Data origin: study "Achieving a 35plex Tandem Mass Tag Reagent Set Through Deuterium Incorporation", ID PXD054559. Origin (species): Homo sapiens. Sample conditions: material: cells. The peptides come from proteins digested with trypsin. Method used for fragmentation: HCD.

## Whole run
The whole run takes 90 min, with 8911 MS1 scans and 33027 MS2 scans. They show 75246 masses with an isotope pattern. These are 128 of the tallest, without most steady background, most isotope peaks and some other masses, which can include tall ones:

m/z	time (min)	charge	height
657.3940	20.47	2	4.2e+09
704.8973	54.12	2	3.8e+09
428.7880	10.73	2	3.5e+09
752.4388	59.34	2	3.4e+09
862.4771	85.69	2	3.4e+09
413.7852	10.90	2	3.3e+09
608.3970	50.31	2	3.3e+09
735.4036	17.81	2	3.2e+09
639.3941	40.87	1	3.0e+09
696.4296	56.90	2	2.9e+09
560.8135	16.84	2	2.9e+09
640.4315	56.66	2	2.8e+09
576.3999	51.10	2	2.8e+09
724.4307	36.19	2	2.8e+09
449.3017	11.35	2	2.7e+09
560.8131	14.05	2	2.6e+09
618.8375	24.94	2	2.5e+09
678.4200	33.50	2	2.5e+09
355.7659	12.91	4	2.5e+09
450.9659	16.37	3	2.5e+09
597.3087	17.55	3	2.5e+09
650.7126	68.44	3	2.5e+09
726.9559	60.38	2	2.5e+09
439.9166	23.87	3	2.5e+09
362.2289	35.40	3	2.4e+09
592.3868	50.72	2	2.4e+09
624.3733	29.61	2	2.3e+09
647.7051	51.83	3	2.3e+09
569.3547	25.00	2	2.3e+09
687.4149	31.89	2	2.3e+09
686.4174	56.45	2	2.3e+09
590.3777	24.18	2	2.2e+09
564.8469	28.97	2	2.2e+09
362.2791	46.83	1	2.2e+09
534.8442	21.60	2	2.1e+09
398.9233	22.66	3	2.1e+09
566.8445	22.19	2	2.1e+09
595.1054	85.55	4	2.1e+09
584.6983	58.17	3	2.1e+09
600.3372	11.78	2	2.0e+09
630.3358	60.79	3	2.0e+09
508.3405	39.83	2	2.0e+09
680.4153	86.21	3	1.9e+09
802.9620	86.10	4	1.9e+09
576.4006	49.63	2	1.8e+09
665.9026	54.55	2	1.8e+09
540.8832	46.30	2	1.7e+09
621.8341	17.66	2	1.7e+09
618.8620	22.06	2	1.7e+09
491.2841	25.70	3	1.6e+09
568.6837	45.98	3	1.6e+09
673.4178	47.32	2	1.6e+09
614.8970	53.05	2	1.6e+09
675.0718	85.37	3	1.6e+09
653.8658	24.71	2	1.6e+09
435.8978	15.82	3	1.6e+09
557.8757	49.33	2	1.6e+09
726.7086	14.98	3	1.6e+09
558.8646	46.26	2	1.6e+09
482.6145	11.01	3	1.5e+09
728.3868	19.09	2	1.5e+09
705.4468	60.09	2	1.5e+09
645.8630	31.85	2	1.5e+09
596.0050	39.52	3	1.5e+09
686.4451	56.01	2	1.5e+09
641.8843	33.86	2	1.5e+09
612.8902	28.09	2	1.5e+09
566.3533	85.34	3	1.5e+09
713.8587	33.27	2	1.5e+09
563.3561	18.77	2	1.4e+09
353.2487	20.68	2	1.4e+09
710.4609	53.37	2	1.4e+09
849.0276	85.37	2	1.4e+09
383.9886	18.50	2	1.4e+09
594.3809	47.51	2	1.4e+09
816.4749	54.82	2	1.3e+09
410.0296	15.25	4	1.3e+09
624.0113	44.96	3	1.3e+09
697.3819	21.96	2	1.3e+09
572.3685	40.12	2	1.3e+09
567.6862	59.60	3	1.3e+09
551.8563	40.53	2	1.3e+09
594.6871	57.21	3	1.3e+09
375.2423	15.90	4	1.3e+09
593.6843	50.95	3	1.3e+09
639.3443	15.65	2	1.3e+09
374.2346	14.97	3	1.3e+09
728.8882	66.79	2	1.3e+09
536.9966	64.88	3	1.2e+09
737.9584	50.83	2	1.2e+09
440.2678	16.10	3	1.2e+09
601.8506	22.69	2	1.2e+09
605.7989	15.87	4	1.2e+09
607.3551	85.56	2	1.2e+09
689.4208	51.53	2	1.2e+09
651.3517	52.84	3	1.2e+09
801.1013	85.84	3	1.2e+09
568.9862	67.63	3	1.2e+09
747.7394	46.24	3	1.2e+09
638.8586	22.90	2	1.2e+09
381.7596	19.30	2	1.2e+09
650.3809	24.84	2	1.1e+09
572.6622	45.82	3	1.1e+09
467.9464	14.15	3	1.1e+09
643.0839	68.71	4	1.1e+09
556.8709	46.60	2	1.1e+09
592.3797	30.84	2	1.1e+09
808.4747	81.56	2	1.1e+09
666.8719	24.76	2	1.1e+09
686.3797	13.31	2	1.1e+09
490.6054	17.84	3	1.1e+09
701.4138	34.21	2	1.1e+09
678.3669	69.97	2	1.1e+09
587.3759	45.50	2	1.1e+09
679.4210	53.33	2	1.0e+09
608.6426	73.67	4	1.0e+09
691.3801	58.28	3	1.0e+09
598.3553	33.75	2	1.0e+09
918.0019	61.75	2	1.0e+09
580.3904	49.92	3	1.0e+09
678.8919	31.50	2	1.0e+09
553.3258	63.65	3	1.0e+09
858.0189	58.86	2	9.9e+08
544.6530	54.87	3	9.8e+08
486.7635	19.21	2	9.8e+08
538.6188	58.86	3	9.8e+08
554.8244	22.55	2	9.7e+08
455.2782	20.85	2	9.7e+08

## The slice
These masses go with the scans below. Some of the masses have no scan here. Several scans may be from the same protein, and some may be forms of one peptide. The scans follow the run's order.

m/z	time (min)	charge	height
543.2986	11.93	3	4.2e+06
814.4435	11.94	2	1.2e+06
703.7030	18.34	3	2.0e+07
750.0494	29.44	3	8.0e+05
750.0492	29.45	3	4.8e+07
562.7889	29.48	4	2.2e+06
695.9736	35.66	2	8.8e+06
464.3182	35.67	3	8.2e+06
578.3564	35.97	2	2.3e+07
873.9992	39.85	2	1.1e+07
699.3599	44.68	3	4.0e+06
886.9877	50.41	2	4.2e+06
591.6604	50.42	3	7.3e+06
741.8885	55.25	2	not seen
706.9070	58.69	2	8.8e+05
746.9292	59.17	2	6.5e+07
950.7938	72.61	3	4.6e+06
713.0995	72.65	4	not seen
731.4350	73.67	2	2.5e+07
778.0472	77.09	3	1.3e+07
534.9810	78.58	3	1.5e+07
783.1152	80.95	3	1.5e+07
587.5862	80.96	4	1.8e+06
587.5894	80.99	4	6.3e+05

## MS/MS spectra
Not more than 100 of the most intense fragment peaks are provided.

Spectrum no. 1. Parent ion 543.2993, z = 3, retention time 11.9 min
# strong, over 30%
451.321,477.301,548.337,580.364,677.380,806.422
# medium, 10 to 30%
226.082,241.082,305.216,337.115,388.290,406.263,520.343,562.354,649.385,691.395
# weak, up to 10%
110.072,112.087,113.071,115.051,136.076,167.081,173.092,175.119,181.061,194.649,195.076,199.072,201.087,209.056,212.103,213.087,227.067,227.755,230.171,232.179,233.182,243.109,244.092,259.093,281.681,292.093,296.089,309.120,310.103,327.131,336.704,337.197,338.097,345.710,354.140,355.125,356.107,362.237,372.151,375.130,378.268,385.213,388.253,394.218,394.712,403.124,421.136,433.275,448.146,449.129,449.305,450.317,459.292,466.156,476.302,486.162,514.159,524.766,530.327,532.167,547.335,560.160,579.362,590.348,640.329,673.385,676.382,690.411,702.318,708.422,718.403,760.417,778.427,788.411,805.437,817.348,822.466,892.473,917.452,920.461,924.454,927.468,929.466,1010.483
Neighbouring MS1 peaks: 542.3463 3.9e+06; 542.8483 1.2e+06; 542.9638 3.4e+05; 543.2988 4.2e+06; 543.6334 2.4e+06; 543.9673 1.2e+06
Fragment annotation:
451.321	y1 +K[TMTpro]
580.364	y2 +E
708.422	y3 +Q
822.466	y4 +N
406.263	b1 +[TMTpro]-T
477.301	b2 +A
548.337	b3 +A
677.380	b4 +E
806.422	b5 +E
920.461	b6 +N
562.354	y2-H2O
281.681	y2-H2O++
690.411	y3-H2O
691.395	y3-NH3
345.710	y3-H2O++
805.437	y4-NH3
459.292	b2-H2O
530.327	b3-H2O
788.411	b5-H2O
378.268	a1
449.305	a2
520.343	a3
649.385	a4
778.427	a5
892.473	a6
173.092	internal AE-CO
201.087	internal AE
226.082	internal EN-H2O
241.082	internal EE-H2O
243.109	internal NQ
244.092	internal EN
259.093	internal EE
354.140	internal ENQ-H2O
372.151	internal ENQ
305.216	whole tag
Leading candidate: [TMTpro]-TAAEENQEK[TMTpro], 99%

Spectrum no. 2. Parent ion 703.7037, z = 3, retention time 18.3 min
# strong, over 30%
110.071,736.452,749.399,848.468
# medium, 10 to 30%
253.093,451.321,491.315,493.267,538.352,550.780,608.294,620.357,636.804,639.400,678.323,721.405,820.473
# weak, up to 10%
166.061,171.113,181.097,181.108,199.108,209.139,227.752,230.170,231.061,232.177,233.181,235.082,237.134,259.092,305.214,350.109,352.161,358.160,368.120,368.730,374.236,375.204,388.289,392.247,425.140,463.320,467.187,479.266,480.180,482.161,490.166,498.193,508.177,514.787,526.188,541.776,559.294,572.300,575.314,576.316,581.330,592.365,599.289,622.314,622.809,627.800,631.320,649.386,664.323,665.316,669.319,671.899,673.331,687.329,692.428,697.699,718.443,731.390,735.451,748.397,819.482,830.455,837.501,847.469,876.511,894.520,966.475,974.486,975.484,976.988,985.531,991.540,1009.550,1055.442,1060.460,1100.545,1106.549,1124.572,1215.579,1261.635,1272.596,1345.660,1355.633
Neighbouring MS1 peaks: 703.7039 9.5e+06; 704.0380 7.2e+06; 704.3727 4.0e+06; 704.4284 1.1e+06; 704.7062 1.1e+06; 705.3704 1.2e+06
Fragment annotation:
451.321	y1 +K[TMTpro]
538.352	y2 +S
639.400	y3 +T
736.452	y4 +P
368.730	y4++
837.501	y5 +T
894.520	y6 +G
1009.550	y7 +D
1124.572	y8 +D
1261.635	y9 +H
631.320	y9++
392.247	b1 +[TMTpro]-S
491.315	b2 +V
620.357	b3 +E
749.399	b4 +E
848.468	b5 +V
985.531	b6 +H
493.267	b6++
1100.545	b7 +D
550.780	b7++
1215.579	b8 +D
608.294	b8++
1272.596	b9 +G
636.804	b9++
687.329	b10++ +T
718.443	y4-H2O
819.482	y5-H2O
820.473	y5-NH3
876.511	y6-H2O
991.540	y7-H2O
622.314	y9-H2O++
622.809	y9-NH3++
731.390	b4-H2O
830.455	b5-H2O
541.776	b7-H2O++
599.289	b8-H2O++
627.800	b9-H2O++
1355.633	b10-H2O
678.323	b10-H2O++
463.320	a2
592.365	a3
721.405	a4
697.699	precursor-H2O+++
171.113	internal TP-CO
181.097	internal TP-H2O
199.108	internal TP
209.139	internal VH-CO
231.061	internal DD
237.134	internal VH
253.093	internal HD
259.092	internal EE
352.161	internal VHD
358.160	internal VEE
368.120	internal HDD
425.140	internal HDDG
467.187	internal VHDD
110.071	imm. H
305.214	whole tag
Leading candidate: [TMTpro]-SVEEVHDDGTPTSK[TMTpro], 99%

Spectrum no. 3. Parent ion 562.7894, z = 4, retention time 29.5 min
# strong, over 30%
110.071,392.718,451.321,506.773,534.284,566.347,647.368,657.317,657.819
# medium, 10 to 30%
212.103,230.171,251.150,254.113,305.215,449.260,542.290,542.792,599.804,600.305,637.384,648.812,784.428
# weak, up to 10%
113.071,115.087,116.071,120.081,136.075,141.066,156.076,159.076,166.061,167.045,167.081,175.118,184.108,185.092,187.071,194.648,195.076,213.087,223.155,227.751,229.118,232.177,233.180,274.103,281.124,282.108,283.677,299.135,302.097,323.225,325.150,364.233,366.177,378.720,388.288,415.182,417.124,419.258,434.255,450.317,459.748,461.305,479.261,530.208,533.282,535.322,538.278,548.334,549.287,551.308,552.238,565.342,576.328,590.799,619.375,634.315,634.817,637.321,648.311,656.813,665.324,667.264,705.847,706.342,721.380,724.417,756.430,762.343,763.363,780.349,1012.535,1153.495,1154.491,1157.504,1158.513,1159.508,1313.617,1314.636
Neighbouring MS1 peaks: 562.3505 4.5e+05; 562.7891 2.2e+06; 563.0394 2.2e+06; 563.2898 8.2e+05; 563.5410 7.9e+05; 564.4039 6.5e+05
Fragment annotation:
451.321	y1 +K[TMTpro]
566.347	y2 +D
283.677	y2++
637.384	y3 +A
724.417	y4 +S
419.258	b1 +[TMTpro]-N
534.284	b2 +D
647.368	b3 +I
784.428	b4 +H
392.718	b4++
449.260	b5++ +L
1012.535	b6 +D
506.773	b6++
542.290	b7++ +A
599.804	b8++ +D
657.317	b9++ +D
705.847	b10++ +P
548.334	y2-H2O
459.748	y6-NH3++
533.282	b7-H2O++
590.799	b8-H2O++
648.311	b9-H2O++
619.375	a3
756.430	a4
141.066	internal SA-H2O
159.076	internal SA
184.108	internal PN-CO
185.092	internal DP-CO
187.071	internal DA
212.103	internal PN
213.087	internal DP
223.155	internal IH-CO
229.118	internal DI
251.150	internal IH
274.103	internal SAD
281.124	internal PNS-H2O
299.135	internal PNS
302.097	internal DAD
364.233	internal IHL
366.177	internal DIH
415.182	internal LDAD
417.124	internal DADD
479.261	internal DIHL
110.071	imm. H
305.215	whole tag
542.792	b7++ iso1
600.305	b8++ iso1
657.819	b9++ iso1
706.342	b10++ iso1
Leading candidate: [TMTpro]-NDIHLDADDPNSADK[TMTpro], 99%

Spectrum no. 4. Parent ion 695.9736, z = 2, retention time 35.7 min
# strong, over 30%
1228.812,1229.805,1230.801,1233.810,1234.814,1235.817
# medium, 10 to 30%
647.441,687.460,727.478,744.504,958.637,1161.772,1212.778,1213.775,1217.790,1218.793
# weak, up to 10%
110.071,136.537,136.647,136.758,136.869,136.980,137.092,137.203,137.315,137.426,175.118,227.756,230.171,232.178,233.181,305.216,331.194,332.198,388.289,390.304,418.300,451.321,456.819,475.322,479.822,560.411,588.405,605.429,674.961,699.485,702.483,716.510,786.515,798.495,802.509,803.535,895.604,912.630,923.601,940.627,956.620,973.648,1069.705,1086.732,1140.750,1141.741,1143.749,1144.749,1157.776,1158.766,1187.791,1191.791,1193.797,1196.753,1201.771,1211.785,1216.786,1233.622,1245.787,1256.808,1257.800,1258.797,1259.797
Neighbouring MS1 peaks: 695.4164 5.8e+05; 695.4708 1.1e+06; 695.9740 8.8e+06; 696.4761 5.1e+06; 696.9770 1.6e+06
Fragment annotation:
451.321	y1 +K[TMTpro]
647.441	y3 +PV
803.535	y4 +R
973.648	y6 +GL
418.300	b1 +[TMTpro]-L
475.322	b2 +G
588.405	b3 +L
744.504	b4 +R
940.627	b6 +PV
786.515	y4-NH3
956.620	y6-NH3
727.478	b4-NH3
923.601	b6-NH3
390.304	a1
560.411	a3
716.510	a4
912.630	a6
687.460	precursor-NH3++
305.216	whole tag
Leading candidate: [TMTpro]-LGLRPVK[TMTpro], 95%

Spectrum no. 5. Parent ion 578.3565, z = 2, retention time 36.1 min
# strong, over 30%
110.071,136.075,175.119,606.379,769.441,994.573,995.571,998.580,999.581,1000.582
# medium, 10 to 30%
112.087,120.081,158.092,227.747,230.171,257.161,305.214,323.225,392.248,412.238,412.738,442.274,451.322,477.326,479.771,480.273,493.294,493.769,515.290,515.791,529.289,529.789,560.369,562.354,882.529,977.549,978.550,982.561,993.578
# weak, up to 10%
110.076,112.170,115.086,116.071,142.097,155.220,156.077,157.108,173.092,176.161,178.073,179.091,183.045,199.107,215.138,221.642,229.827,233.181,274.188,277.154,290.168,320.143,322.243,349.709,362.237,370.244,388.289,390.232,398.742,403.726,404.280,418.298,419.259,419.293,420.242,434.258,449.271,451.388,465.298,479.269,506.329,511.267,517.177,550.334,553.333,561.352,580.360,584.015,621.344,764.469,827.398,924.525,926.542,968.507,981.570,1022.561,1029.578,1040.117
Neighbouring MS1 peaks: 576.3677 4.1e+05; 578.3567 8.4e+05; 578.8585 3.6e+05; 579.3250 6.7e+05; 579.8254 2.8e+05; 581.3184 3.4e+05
Fragment annotation:
175.119	y1 +R
274.188	y2 +V
550.334	y4 +YL
764.469	y6 +TI
392.248	b1 +[TMTpro]-S
493.294	b2 +T
606.379	b3 +I
769.441	b4 +Y
882.529	b5 +L
157.108	y1-H2O
158.092	y1-NH3
257.161	y2-NH3
370.244	y3-NH3
465.298	a2
112.087	imm. R-NH3
136.075	imm. Y
305.214	whole tag
Leading candidate: [TMTpro]-STIYLVR, 95%

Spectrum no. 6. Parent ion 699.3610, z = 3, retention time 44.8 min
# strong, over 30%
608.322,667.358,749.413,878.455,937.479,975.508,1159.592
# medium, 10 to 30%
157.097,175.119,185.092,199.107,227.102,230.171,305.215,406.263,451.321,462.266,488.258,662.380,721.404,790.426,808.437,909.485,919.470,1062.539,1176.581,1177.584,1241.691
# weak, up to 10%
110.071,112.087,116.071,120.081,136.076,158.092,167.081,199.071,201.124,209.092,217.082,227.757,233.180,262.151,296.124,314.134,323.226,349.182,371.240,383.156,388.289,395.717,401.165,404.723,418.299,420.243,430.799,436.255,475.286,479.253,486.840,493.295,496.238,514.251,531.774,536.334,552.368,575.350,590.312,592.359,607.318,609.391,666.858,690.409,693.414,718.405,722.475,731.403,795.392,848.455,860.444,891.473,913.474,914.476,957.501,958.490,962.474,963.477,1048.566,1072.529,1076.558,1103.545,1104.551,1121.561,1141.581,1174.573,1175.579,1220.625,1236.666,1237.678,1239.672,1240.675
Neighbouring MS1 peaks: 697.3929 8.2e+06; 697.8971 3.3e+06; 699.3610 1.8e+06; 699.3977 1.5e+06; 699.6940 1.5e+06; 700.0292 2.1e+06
Fragment annotation:
175.119	y1 +R
262.151	y2 +S
349.182	y3 +S
462.266	y4 +L
575.350	y5 +I
662.380	y6 +S
749.413	y7 +S
878.455	y8 +E
975.508	y9 +P
488.258	y9++
1062.539	y10 +S
531.774	y10++
1159.592	y11 +P
406.263	b1 +[TMTpro]-T
493.295	b2 +S
608.322	b3 +D
721.404	b4 +I
808.437	b5 +S
937.479	b6 +E
1121.561	b8 +PS
158.092	y1-NH3
731.403	y7-H2O
860.444	y8-H2O
957.501	y9-H2O
958.490	y9-NH3
479.253	y9-H2O++
1141.581	y11-H2O
475.286	b2-H2O
590.312	b3-H2O
790.426	b5-H2O
919.470	b6-H2O
1103.545	b8-H2O
693.414	a4
909.485	a6
157.097	internal PS-CO
167.081	internal PS-H2O
185.092	internal PS
199.071	internal SE-H2O
199.107	internal EP-CO
201.124	internal IS
209.092	internal EP-H2O
217.082	internal SE
227.102	internal EP
296.124	internal SEP-H2O
314.134	internal SEP
401.165	internal SEPS
514.251	internal PESSI
112.087	imm. R-NH3
305.215	whole tag
Leading candidate: [TMTpro]-TSDISEPSPESSILSSR, 99%

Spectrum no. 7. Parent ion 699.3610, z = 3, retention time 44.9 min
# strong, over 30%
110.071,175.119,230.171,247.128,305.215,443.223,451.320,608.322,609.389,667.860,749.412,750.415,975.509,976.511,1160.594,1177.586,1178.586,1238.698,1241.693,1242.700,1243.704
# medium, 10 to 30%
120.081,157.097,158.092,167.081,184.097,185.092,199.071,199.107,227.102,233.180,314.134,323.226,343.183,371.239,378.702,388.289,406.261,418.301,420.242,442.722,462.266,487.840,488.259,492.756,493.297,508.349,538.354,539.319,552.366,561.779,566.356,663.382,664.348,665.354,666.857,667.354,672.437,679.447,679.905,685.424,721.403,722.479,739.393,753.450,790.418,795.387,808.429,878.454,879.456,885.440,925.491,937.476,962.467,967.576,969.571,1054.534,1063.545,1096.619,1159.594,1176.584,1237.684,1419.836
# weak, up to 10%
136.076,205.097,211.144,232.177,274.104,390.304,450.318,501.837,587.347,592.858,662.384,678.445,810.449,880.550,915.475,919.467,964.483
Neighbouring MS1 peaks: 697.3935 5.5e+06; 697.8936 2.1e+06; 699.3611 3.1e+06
Same precursor as scan 6 and at about the same time. Shared peaks include scan 6's y1, y4, y6, y7, y8, y9, y9++ and y11.
Fragment annotation:
175.119	y1 +R
462.266	y4 +LSS
662.384	y6 +SI
749.412	y7 +S
878.454	y8 +E
975.509	y9 +P
488.259	y9++
1159.594	y11 +PS
406.261	b1 +[TMTpro]-T
493.297	b2 +S
608.322	b3 +D
721.403	b4 +I
808.429	b5 +S
937.476	b6 +E
158.092	y1-NH3
790.418	b5-H2O
919.467	b6-H2O
305.215	whole tag
Leading candidate: [TMTpro]-TSDISEPSPESSILSSR, 99%

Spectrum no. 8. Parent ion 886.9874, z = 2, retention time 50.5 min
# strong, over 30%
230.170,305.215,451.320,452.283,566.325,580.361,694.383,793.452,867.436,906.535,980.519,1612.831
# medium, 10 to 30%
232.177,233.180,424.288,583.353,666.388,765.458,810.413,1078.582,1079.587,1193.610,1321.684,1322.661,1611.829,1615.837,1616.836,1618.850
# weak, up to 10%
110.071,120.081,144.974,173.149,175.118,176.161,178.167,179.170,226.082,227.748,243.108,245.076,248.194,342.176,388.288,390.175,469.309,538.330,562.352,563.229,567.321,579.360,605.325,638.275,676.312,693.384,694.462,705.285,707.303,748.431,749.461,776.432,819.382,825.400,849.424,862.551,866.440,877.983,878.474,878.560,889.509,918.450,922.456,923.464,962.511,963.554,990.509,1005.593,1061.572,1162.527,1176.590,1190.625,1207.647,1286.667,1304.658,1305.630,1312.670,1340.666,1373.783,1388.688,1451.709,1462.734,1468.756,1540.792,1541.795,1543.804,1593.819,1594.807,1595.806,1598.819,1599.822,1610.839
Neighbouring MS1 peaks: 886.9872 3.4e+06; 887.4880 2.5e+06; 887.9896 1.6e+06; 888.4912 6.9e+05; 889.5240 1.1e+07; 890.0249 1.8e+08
Fragment annotation:
451.320	y1 +K[TMTpro]
580.361	y2 +E
810.413	y4 +DD
867.436	y5 +G
980.519	y6 +L
1079.587	y7 +V
1207.647	y8 +Q
1321.684	y9 +N
452.283	b1 +[TMTpro]-F
566.325	b2 +N
694.383	b3 +Q
793.452	b4 +V
906.535	b5 +L
963.554	b6 +G
1078.582	b7 +D
1193.610	b8 +D
1322.661	b9 +E
562.352	y2-H2O
849.424	y5-H2O
962.511	y6-H2O
1190.625	y8-NH3
776.432	b4-NH3
889.509	b5-NH3
1176.590	b8-NH3
1305.630	b9-NH3
424.288	a1
538.330	a2
666.388	a3
765.458	a4
877.983	precursor-H2O++
878.474	precursor-NH3++
243.108	internal NQ
245.076	internal DE
342.176	internal NQV
120.081	imm. F
305.215	whole tag
Leading candidate: [TMTpro]-FNQVLGDDEK[TMTpro], 99%

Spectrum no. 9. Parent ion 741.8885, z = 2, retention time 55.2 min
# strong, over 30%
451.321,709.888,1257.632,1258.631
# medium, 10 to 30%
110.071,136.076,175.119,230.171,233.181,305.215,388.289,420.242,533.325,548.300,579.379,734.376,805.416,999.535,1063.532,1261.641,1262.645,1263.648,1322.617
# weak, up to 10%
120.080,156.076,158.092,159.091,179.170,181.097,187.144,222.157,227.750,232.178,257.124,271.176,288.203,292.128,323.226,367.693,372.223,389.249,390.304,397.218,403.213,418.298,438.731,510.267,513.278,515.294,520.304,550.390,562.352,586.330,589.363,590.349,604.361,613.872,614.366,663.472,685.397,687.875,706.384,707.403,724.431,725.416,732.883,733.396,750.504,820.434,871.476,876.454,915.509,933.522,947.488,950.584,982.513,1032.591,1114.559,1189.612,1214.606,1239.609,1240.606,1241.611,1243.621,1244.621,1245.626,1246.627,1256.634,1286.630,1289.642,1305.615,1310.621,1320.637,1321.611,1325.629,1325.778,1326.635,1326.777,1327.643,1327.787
Fragment annotation:
175.119	y1 +R
288.203	y2 +L
389.249	y3 +T
1063.532	y9
420.242	b1 +[TMTpro]-D
548.300	b2 +Q
734.376	b3 +W
805.416	b4 +A
876.454	b5 +A
947.488	b6 +A
158.092	y1-NH3
271.176	y2-NH3
372.223	y3-NH3
614.366	y6-CH4SO
685.397	y7-CH4SO
871.476	y8-CH4SO
999.535	y9-CH4SO
520.304	a2
706.384	a3
709.888	precursor-CH4SO++
732.883	precursor-H2O++
159.091	imm. W
305.215	whole tag
Leading candidate: [TMTpro]-DQWAAAM[Oxidation]TLR, 99%
Probably co-isolated: [TMTpro]-LDAESLVK[TMTpro] [z=2] - y1 451.321, b2 533.325, y2 550.390, b3 604.361, y3 663.472, y4 750.504, b5 820.434, b6 933.522, y6 950.584, b7 1032.591

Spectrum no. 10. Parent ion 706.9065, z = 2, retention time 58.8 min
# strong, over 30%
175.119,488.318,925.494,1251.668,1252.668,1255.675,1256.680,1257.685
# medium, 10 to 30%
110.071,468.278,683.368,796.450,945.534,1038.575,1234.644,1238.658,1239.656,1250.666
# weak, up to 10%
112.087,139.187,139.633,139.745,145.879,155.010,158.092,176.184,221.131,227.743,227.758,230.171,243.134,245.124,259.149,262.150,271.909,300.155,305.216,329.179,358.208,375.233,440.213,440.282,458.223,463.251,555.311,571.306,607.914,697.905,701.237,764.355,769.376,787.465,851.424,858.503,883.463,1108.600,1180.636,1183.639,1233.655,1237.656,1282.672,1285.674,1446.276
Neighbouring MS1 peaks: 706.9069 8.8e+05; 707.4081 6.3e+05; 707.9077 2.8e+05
Fragment annotation:
175.119	y1 +R
262.150	y2 +S
375.233	y3 +L
488.318	y4 +L
787.465	y7 +GLE
858.503	y8 +A
945.534	y9 +S
468.278	b1 +[TMTpro]-Y
555.311	b2 +S
683.368	b4 +AG
796.450	b5 +L
925.494	b6 +E
1038.575	b7 +L
158.092	y1-NH3
245.124	y2-NH3
358.208	y3-NH3
440.282	a1
697.905	precursor-H2O++
300.155	internal GLE
329.179	internal SAGL
112.087	imm. R-NH3
305.216	whole tag
Leading candidate: [TMTpro]-YSAGLELLSR, 99%

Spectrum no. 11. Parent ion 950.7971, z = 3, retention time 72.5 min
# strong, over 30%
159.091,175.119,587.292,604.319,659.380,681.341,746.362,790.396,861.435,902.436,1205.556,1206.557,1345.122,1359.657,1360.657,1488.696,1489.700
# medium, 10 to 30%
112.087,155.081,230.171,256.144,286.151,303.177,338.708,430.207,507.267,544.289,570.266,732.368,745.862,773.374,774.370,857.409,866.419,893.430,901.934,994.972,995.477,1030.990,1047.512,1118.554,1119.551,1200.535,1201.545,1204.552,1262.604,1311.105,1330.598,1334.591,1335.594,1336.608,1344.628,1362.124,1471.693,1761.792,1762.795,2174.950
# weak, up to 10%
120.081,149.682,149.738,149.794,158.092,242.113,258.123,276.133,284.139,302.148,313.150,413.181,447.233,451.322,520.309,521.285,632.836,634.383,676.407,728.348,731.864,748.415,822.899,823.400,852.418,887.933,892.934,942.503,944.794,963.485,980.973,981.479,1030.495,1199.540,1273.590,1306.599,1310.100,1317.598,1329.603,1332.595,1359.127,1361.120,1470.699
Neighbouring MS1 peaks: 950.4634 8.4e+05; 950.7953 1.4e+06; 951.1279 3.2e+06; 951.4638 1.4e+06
Fragment annotation:
175.119	y1 +R
303.177	y2 +Q
507.267	y4 +GF
604.319	y5 +P
790.396	y6 +W
861.435	y7 +A
1047.512	y8 +W
1118.554	y9 +A
1262.604	y11 +GS
1359.657	y12 +P
1488.696	y13 +E
1761.792	y16 +GTD
520.309	b3 +[TMTpro]-GAS
676.407	b4 +R
338.708	b4++
681.341	b10++
745.862	b11++ +E
822.899	b13++ +PG
866.419	b14++ +S
901.934	b15++ +A
994.972	b16++ +W
1030.495	b17++ +A
158.092	y1-NH3
286.151	y2-NH3
587.292	y5-NH3
773.374	y6-NH3
1470.699	y13-H2O
1200.535	y21-NH3++
659.380	b4-NH3
942.503	b6-NH3
857.409	b14-H2O++
892.934	b15-H2O++
944.794	precursor-NH3+++
155.081	internal PG
242.113	internal PGS
256.144	internal PW-CO
258.123	internal AW
276.133	internal FQ
284.139	internal PW
302.148	internal PGF
313.150	internal PGSA
413.181	internal PWE
430.207	internal PGFQ
570.266	internal PGSAWA
112.087	imm. R-NH3
120.081	imm. F
159.091	imm. W
746.362	b11++ iso1
774.370	y6-NH3 iso1
823.400	b13++ iso1
893.430	b15-H2O++ iso1
902.436	b15++ iso1
995.477	b16++ iso1
1030.990	b17++ iso1
1119.551	y9 iso1
1360.657	y12 iso1
1471.693	y13-H2O iso1
1489.700	y13 iso1
1762.795	y16 iso1
Leading candidate: [TMTpro]-GASRPWEGTDEPGSAWAWPGFQR selected as M+1, 99%

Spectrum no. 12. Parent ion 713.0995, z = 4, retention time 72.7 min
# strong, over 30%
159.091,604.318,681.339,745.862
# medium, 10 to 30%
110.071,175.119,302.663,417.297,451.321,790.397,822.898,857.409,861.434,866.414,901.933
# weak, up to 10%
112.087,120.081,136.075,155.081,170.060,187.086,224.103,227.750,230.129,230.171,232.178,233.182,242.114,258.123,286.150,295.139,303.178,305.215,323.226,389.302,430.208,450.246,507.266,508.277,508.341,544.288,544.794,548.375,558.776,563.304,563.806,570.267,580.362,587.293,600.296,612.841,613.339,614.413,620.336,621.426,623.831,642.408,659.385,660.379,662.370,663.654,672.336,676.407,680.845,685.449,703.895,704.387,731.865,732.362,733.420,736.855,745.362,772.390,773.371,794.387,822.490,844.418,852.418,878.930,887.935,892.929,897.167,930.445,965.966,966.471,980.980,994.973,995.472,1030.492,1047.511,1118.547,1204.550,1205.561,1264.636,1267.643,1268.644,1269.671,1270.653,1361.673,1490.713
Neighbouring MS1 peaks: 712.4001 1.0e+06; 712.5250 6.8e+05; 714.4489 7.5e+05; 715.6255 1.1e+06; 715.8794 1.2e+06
Fragment annotation:
175.119	y1 +R
303.178	y2 +Q
450.246	y3 +F
507.266	y4 +G
604.318	y5 +P
302.663	y5++
790.397	y6 +W
861.434	y7 +A
1047.511	y8 +W
1118.547	y9 +A
676.407	b4
544.794	b7++ +PWE
623.831	b9++ +GT
1361.673	b10 +D
681.339	b10++
1490.713	b11 +E
745.862	b11++
794.387	b12++ +P
822.898	b13++ +G
866.414	b14++ +S
901.933	b15++ +A
994.973	b16++ +W
1030.492	b17++ +A
286.150	y2-NH3
587.293	y5-NH3
773.371	y6-NH3
672.336	b10-H2O++
736.855	b11-H2O++
857.409	b14-H2O++
892.929	b15-H2O++
155.081	internal PG
224.103	internal PGS-H2O
230.129	internal AW-CO
242.114	internal PGS
258.123	internal AW
430.208	internal PGFQ
570.267	internal PGSAWA
112.087	imm. R-NH3
120.081	imm. F
159.091	imm. W
305.215	whole tag
995.472	b16++ iso1
Leading candidate: [TMTpro]-GASRPWEGTDEPGSAWAWPGFQR, 99%

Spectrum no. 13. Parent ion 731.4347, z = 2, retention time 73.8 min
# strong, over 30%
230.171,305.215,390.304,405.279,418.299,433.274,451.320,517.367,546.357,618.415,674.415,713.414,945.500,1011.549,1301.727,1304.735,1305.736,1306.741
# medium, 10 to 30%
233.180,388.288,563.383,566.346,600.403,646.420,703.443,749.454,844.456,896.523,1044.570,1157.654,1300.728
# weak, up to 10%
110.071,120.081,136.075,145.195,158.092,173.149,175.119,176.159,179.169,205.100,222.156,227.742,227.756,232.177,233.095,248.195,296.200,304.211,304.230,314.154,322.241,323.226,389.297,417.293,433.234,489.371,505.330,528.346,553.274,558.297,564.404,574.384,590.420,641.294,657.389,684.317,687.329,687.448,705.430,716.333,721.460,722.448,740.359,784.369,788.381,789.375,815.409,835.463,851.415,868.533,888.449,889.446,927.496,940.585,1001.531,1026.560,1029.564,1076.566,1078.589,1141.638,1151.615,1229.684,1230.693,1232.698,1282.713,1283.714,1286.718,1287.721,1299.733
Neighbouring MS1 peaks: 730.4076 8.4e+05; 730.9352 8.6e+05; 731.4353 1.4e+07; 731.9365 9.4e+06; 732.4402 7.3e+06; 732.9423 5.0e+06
Fragment annotation:
451.320	y1 +K[TMTpro]
566.346	y2 +D
713.414	y3 +F
844.456	y4 +M
945.500	y5 +T
1044.570	y6 +V
418.299	b1 +[TMTpro]-L
517.367	b2 +V
618.415	b3 +T
749.454	b4 +M
896.523	b5 +F
1011.549	b6 +D
927.496	y5-H2O
1026.560	y6-H2O
600.403	b3-H2O
390.304	a1
489.371	a2
590.420	a3
721.460	a4
868.533	a5
120.081	imm. F
305.215	whole tag
Leading candidate: [TMTpro]-LVTMFDK[TMTpro], 99%

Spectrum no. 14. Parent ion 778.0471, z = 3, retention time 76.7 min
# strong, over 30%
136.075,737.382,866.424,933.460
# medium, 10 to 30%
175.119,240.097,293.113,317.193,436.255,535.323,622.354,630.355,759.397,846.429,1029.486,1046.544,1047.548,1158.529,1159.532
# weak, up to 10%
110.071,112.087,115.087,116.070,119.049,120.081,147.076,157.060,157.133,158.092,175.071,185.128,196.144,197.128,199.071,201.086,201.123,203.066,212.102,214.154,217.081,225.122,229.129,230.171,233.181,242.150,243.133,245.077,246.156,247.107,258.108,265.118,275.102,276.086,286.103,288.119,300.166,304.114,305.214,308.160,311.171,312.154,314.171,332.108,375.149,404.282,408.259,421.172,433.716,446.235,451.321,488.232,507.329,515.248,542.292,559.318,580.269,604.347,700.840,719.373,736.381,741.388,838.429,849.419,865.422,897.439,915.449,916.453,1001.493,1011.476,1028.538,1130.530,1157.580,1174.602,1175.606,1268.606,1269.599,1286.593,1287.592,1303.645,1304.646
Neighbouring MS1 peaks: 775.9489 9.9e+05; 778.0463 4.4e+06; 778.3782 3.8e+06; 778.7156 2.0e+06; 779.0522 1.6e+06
Fragment annotation:
175.119	y1 +R
246.156	y2 +A
317.193	y3 +A
446.235	y4 +E
559.318	y5 +L
630.355	y6 +A
759.397	y7 +E
846.429	y8 +S
933.460	y9 +S
1046.544	y10 +L
1174.602	y11 +Q
1303.645	y12 +E
436.255	b1 +[TMTpro]-M
535.323	b2 +V
622.354	b3 +S
737.382	b4 +D
866.424	b5 +E
1029.486	b6 +Y
1158.529	b7 +E
1286.593	b8 +Q
158.092	y1-NH3
229.129	y2-NH3
300.166	y3-NH3
542.292	y5-NH3
741.388	y7-H2O
915.449	y9-H2O
1028.538	y10-H2O
1157.580	y11-NH3
604.347	b3-H2O
719.373	b4-H2O
1011.476	b6-H2O
408.259	a1
507.329	a2
838.429	a5
1001.493	a6
1130.530	a7
147.076	internal SS-CO
157.060	internal SS-H2O
157.133	internal AL-CO
175.071	internal SS
185.128	internal AL
199.071	internal SE-H2O
201.086	internal EA
201.123	internal LS
203.066	internal SD
214.154	internal QL-CO
217.081	internal SE
225.122	internal LE-H2O
240.097	internal EQ-H2O
242.150	internal QL
243.133	internal LE
245.077	internal DE
258.108	internal EQ
265.118	internal EY-CO
275.102	internal EY-H2O
286.103	internal SSE-H2O
288.119	internal SEA
293.113	internal EY
304.114	internal SSE
314.171	internal EAL
332.108	internal SDE
375.149	internal SSEA
421.172	internal YEQ
112.087	imm. R-NH3
136.075	imm. Y
305.214	whole tag
916.453	y9-H2O iso1
1047.548	y10 iso1
1159.532	b7 iso1
1175.606	y11 iso1
1287.592	b8 iso1
1304.646	y12 iso1
Leading candidate: [TMTpro]-MVSDEYEQLSSEALEAAR, 99%

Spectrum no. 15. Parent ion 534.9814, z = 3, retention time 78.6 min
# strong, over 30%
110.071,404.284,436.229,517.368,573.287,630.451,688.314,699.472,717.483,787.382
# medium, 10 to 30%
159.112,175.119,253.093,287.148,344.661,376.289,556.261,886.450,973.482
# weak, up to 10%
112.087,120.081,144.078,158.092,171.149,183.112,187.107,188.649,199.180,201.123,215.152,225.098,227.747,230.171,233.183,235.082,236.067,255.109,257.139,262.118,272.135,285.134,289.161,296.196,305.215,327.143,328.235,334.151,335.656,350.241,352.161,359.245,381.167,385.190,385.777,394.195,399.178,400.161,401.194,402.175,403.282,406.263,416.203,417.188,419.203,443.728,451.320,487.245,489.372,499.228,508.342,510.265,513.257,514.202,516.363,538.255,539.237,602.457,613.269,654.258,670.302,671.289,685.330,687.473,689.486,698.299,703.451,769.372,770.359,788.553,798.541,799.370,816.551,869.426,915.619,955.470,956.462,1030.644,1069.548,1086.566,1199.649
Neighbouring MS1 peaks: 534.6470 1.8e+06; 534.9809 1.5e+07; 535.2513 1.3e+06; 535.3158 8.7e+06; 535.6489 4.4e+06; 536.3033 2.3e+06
Fragment annotation:
175.119	y1 +R
289.161	y2 +N
436.229	y3 +F
573.287	y4 +H
287.148	y4++
688.314	y5 +D
344.661	y5++
787.382	y6 +V
394.195	y6++
886.450	y7 +V
443.728	y7++
973.482	y8 +S
487.245	y8++
1086.566	y9 +L
1199.649	y10 +L
404.284	b1 +[TMTpro]-V
517.368	b2 +L
630.451	b3 +L
717.483	b4 +S
816.551	b5 +V
915.619	b6 +V
1030.644	b7 +D
158.092	y1-NH3
272.135	y2-NH3
419.203	y3-NH3
556.261	y4-NH3
670.302	y5-H2O
671.289	y5-NH3
335.656	y5-H2O++
769.372	y6-H2O
770.359	y6-NH3
385.190	y6-H2O++
869.426	y7-NH3
955.470	y8-H2O
956.462	y8-NH3
1069.548	y9-NH3
699.472	b4-H2O
798.541	b5-H2O
376.289	a1
489.372	a2
602.457	a3
689.486	a4
788.553	a5
159.112	internal SV-CO
183.112	internal LS-H2O
187.107	internal SV
201.123	internal LS
225.098	internal DH-CO
253.093	internal DH
257.139	internal HF-CO
262.118	internal FN
285.134	internal HF
352.161	internal VDH
399.178	internal HFN
400.161	internal DHF
499.228	internal VDHF
514.202	internal DHFN
110.071	imm. H
112.087	imm. R-NH3
120.081	imm. F
305.215	whole tag
Leading candidate: [TMTpro]-VLLSVVDHFNR, 99%

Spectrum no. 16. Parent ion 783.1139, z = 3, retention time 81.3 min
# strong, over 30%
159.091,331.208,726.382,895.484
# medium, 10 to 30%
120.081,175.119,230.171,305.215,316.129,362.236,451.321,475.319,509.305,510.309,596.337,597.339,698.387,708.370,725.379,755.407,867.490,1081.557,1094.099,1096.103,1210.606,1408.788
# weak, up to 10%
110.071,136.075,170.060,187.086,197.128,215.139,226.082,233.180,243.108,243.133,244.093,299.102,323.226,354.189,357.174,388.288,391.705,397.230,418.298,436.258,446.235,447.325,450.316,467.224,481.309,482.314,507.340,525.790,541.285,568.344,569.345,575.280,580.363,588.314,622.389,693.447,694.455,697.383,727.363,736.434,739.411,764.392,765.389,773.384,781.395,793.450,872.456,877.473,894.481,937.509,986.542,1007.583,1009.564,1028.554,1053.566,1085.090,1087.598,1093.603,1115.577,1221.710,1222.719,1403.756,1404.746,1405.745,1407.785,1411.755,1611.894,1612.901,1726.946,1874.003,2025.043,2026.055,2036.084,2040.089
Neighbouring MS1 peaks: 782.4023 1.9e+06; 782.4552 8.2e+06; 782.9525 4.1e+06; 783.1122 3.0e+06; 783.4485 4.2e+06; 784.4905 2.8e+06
Fragment annotation:
175.119	y1 +R
331.208	y3 +GV
446.235	y4 +D
575.280	y5 +E
1007.583	y6 +K[TMTpro]
1221.710	y8 +TL
1611.894	y12
362.236	b1 +[TMTpro]-G
475.319	b2 +I
622.389	b3 +F
736.434	b4 +N
793.450	b5 +G
1028.554	b14-H2O++
447.325	a2
120.081	imm. F
305.215	whole tag
1222.719	y8 iso1
1612.901	y12 iso1
Leading candidate: [TMTpro]-GIFNGFSVTLK[TMTpro]EDGVR, 99%

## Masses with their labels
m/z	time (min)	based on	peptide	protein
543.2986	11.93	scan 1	[TMTpro]-TAAEENQEK[TMTpro]	WASHC4
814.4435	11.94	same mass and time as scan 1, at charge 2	[TMTpro]-TAAEENQEK[TMTpro]	WASHC4
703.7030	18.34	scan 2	[TMTpro]-SVEEVHDDGTPTSK[TMTpro]	PSMD7
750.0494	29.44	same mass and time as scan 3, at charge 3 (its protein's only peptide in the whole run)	[TMTpro]-NDIHLDADDPNSADK[TMTpro]	SCAF11 (rests on one peptide)
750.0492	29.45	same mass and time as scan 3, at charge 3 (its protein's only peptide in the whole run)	[TMTpro]-NDIHLDADDPNSADK[TMTpro]	SCAF11 (rests on one peptide)
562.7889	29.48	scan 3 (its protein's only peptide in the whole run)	[TMTpro]-NDIHLDADDPNSADK[TMTpro]	SCAF11 (rests on one peptide)
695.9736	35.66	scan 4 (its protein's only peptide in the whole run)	[TMTpro]-LGLRPVK[TMTpro]	MRPL53 (rests on one peptide)
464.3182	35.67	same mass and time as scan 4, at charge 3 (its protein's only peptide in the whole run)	[TMTpro]-LGLRPVK[TMTpro]	MRPL53 (rests on one peptide)
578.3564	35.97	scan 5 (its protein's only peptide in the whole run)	[TMTpro]-STIYLVR	ITFG1 (rests on one peptide)
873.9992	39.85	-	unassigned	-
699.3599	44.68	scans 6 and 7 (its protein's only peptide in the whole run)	[TMTpro]-TSDISEPSPESSILSSR	CLMN (rests on one peptide)
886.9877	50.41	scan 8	[TMTpro]-FNQVLGDDEK[TMTpro]	PDS5A
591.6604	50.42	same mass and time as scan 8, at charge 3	[TMTpro]-FNQVLGDDEK[TMTpro]	PDS5A
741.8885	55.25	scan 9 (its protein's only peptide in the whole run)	[TMTpro]-DQWAAAM[Oxidation]TLR	UBE2K (rests on one peptide)
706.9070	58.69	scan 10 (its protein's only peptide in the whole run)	[TMTpro]-YSAGLELLSR	DTNBP1 (rests on one peptide)
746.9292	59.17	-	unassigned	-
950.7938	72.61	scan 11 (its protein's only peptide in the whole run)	[TMTpro]-GASRPWEGTDEPGSAWAWPGFQR selected as M+1	TOR3A (rests on one peptide)
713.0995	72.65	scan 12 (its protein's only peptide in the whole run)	[TMTpro]-GASRPWEGTDEPGSAWAWPGFQR	TOR3A (rests on one peptide)
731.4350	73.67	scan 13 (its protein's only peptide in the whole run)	[TMTpro]-LVTMFDK[TMTpro]	RIC8A (rests on one peptide)
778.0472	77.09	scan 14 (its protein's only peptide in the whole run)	[TMTpro]-MVSDEYEQLSSEALEAAR	RPL10 (or a close relative) (rests on one peptide)
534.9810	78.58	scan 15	[TMTpro]-VLLSVVDHFNR	PSMD7
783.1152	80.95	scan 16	[TMTpro]-GIFNGFSVTLK[TMTpro]EDGVR	SLC25A3
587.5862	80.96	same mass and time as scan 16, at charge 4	[TMTpro]-GIFNGFSVTLK[TMTpro]EDGVR	SLC25A3
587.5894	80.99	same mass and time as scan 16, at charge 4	[TMTpro]-GIFNGFSVTLK[TMTpro]EDGVR	SLC25A3

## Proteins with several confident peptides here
- Scans 2 and 15: 2 peptides of 26S proteasome non-ATPase regulatory subunit 7 (PSMD7, P51665). These scans cover residues 15-25 and 140-153 of its 324 residues.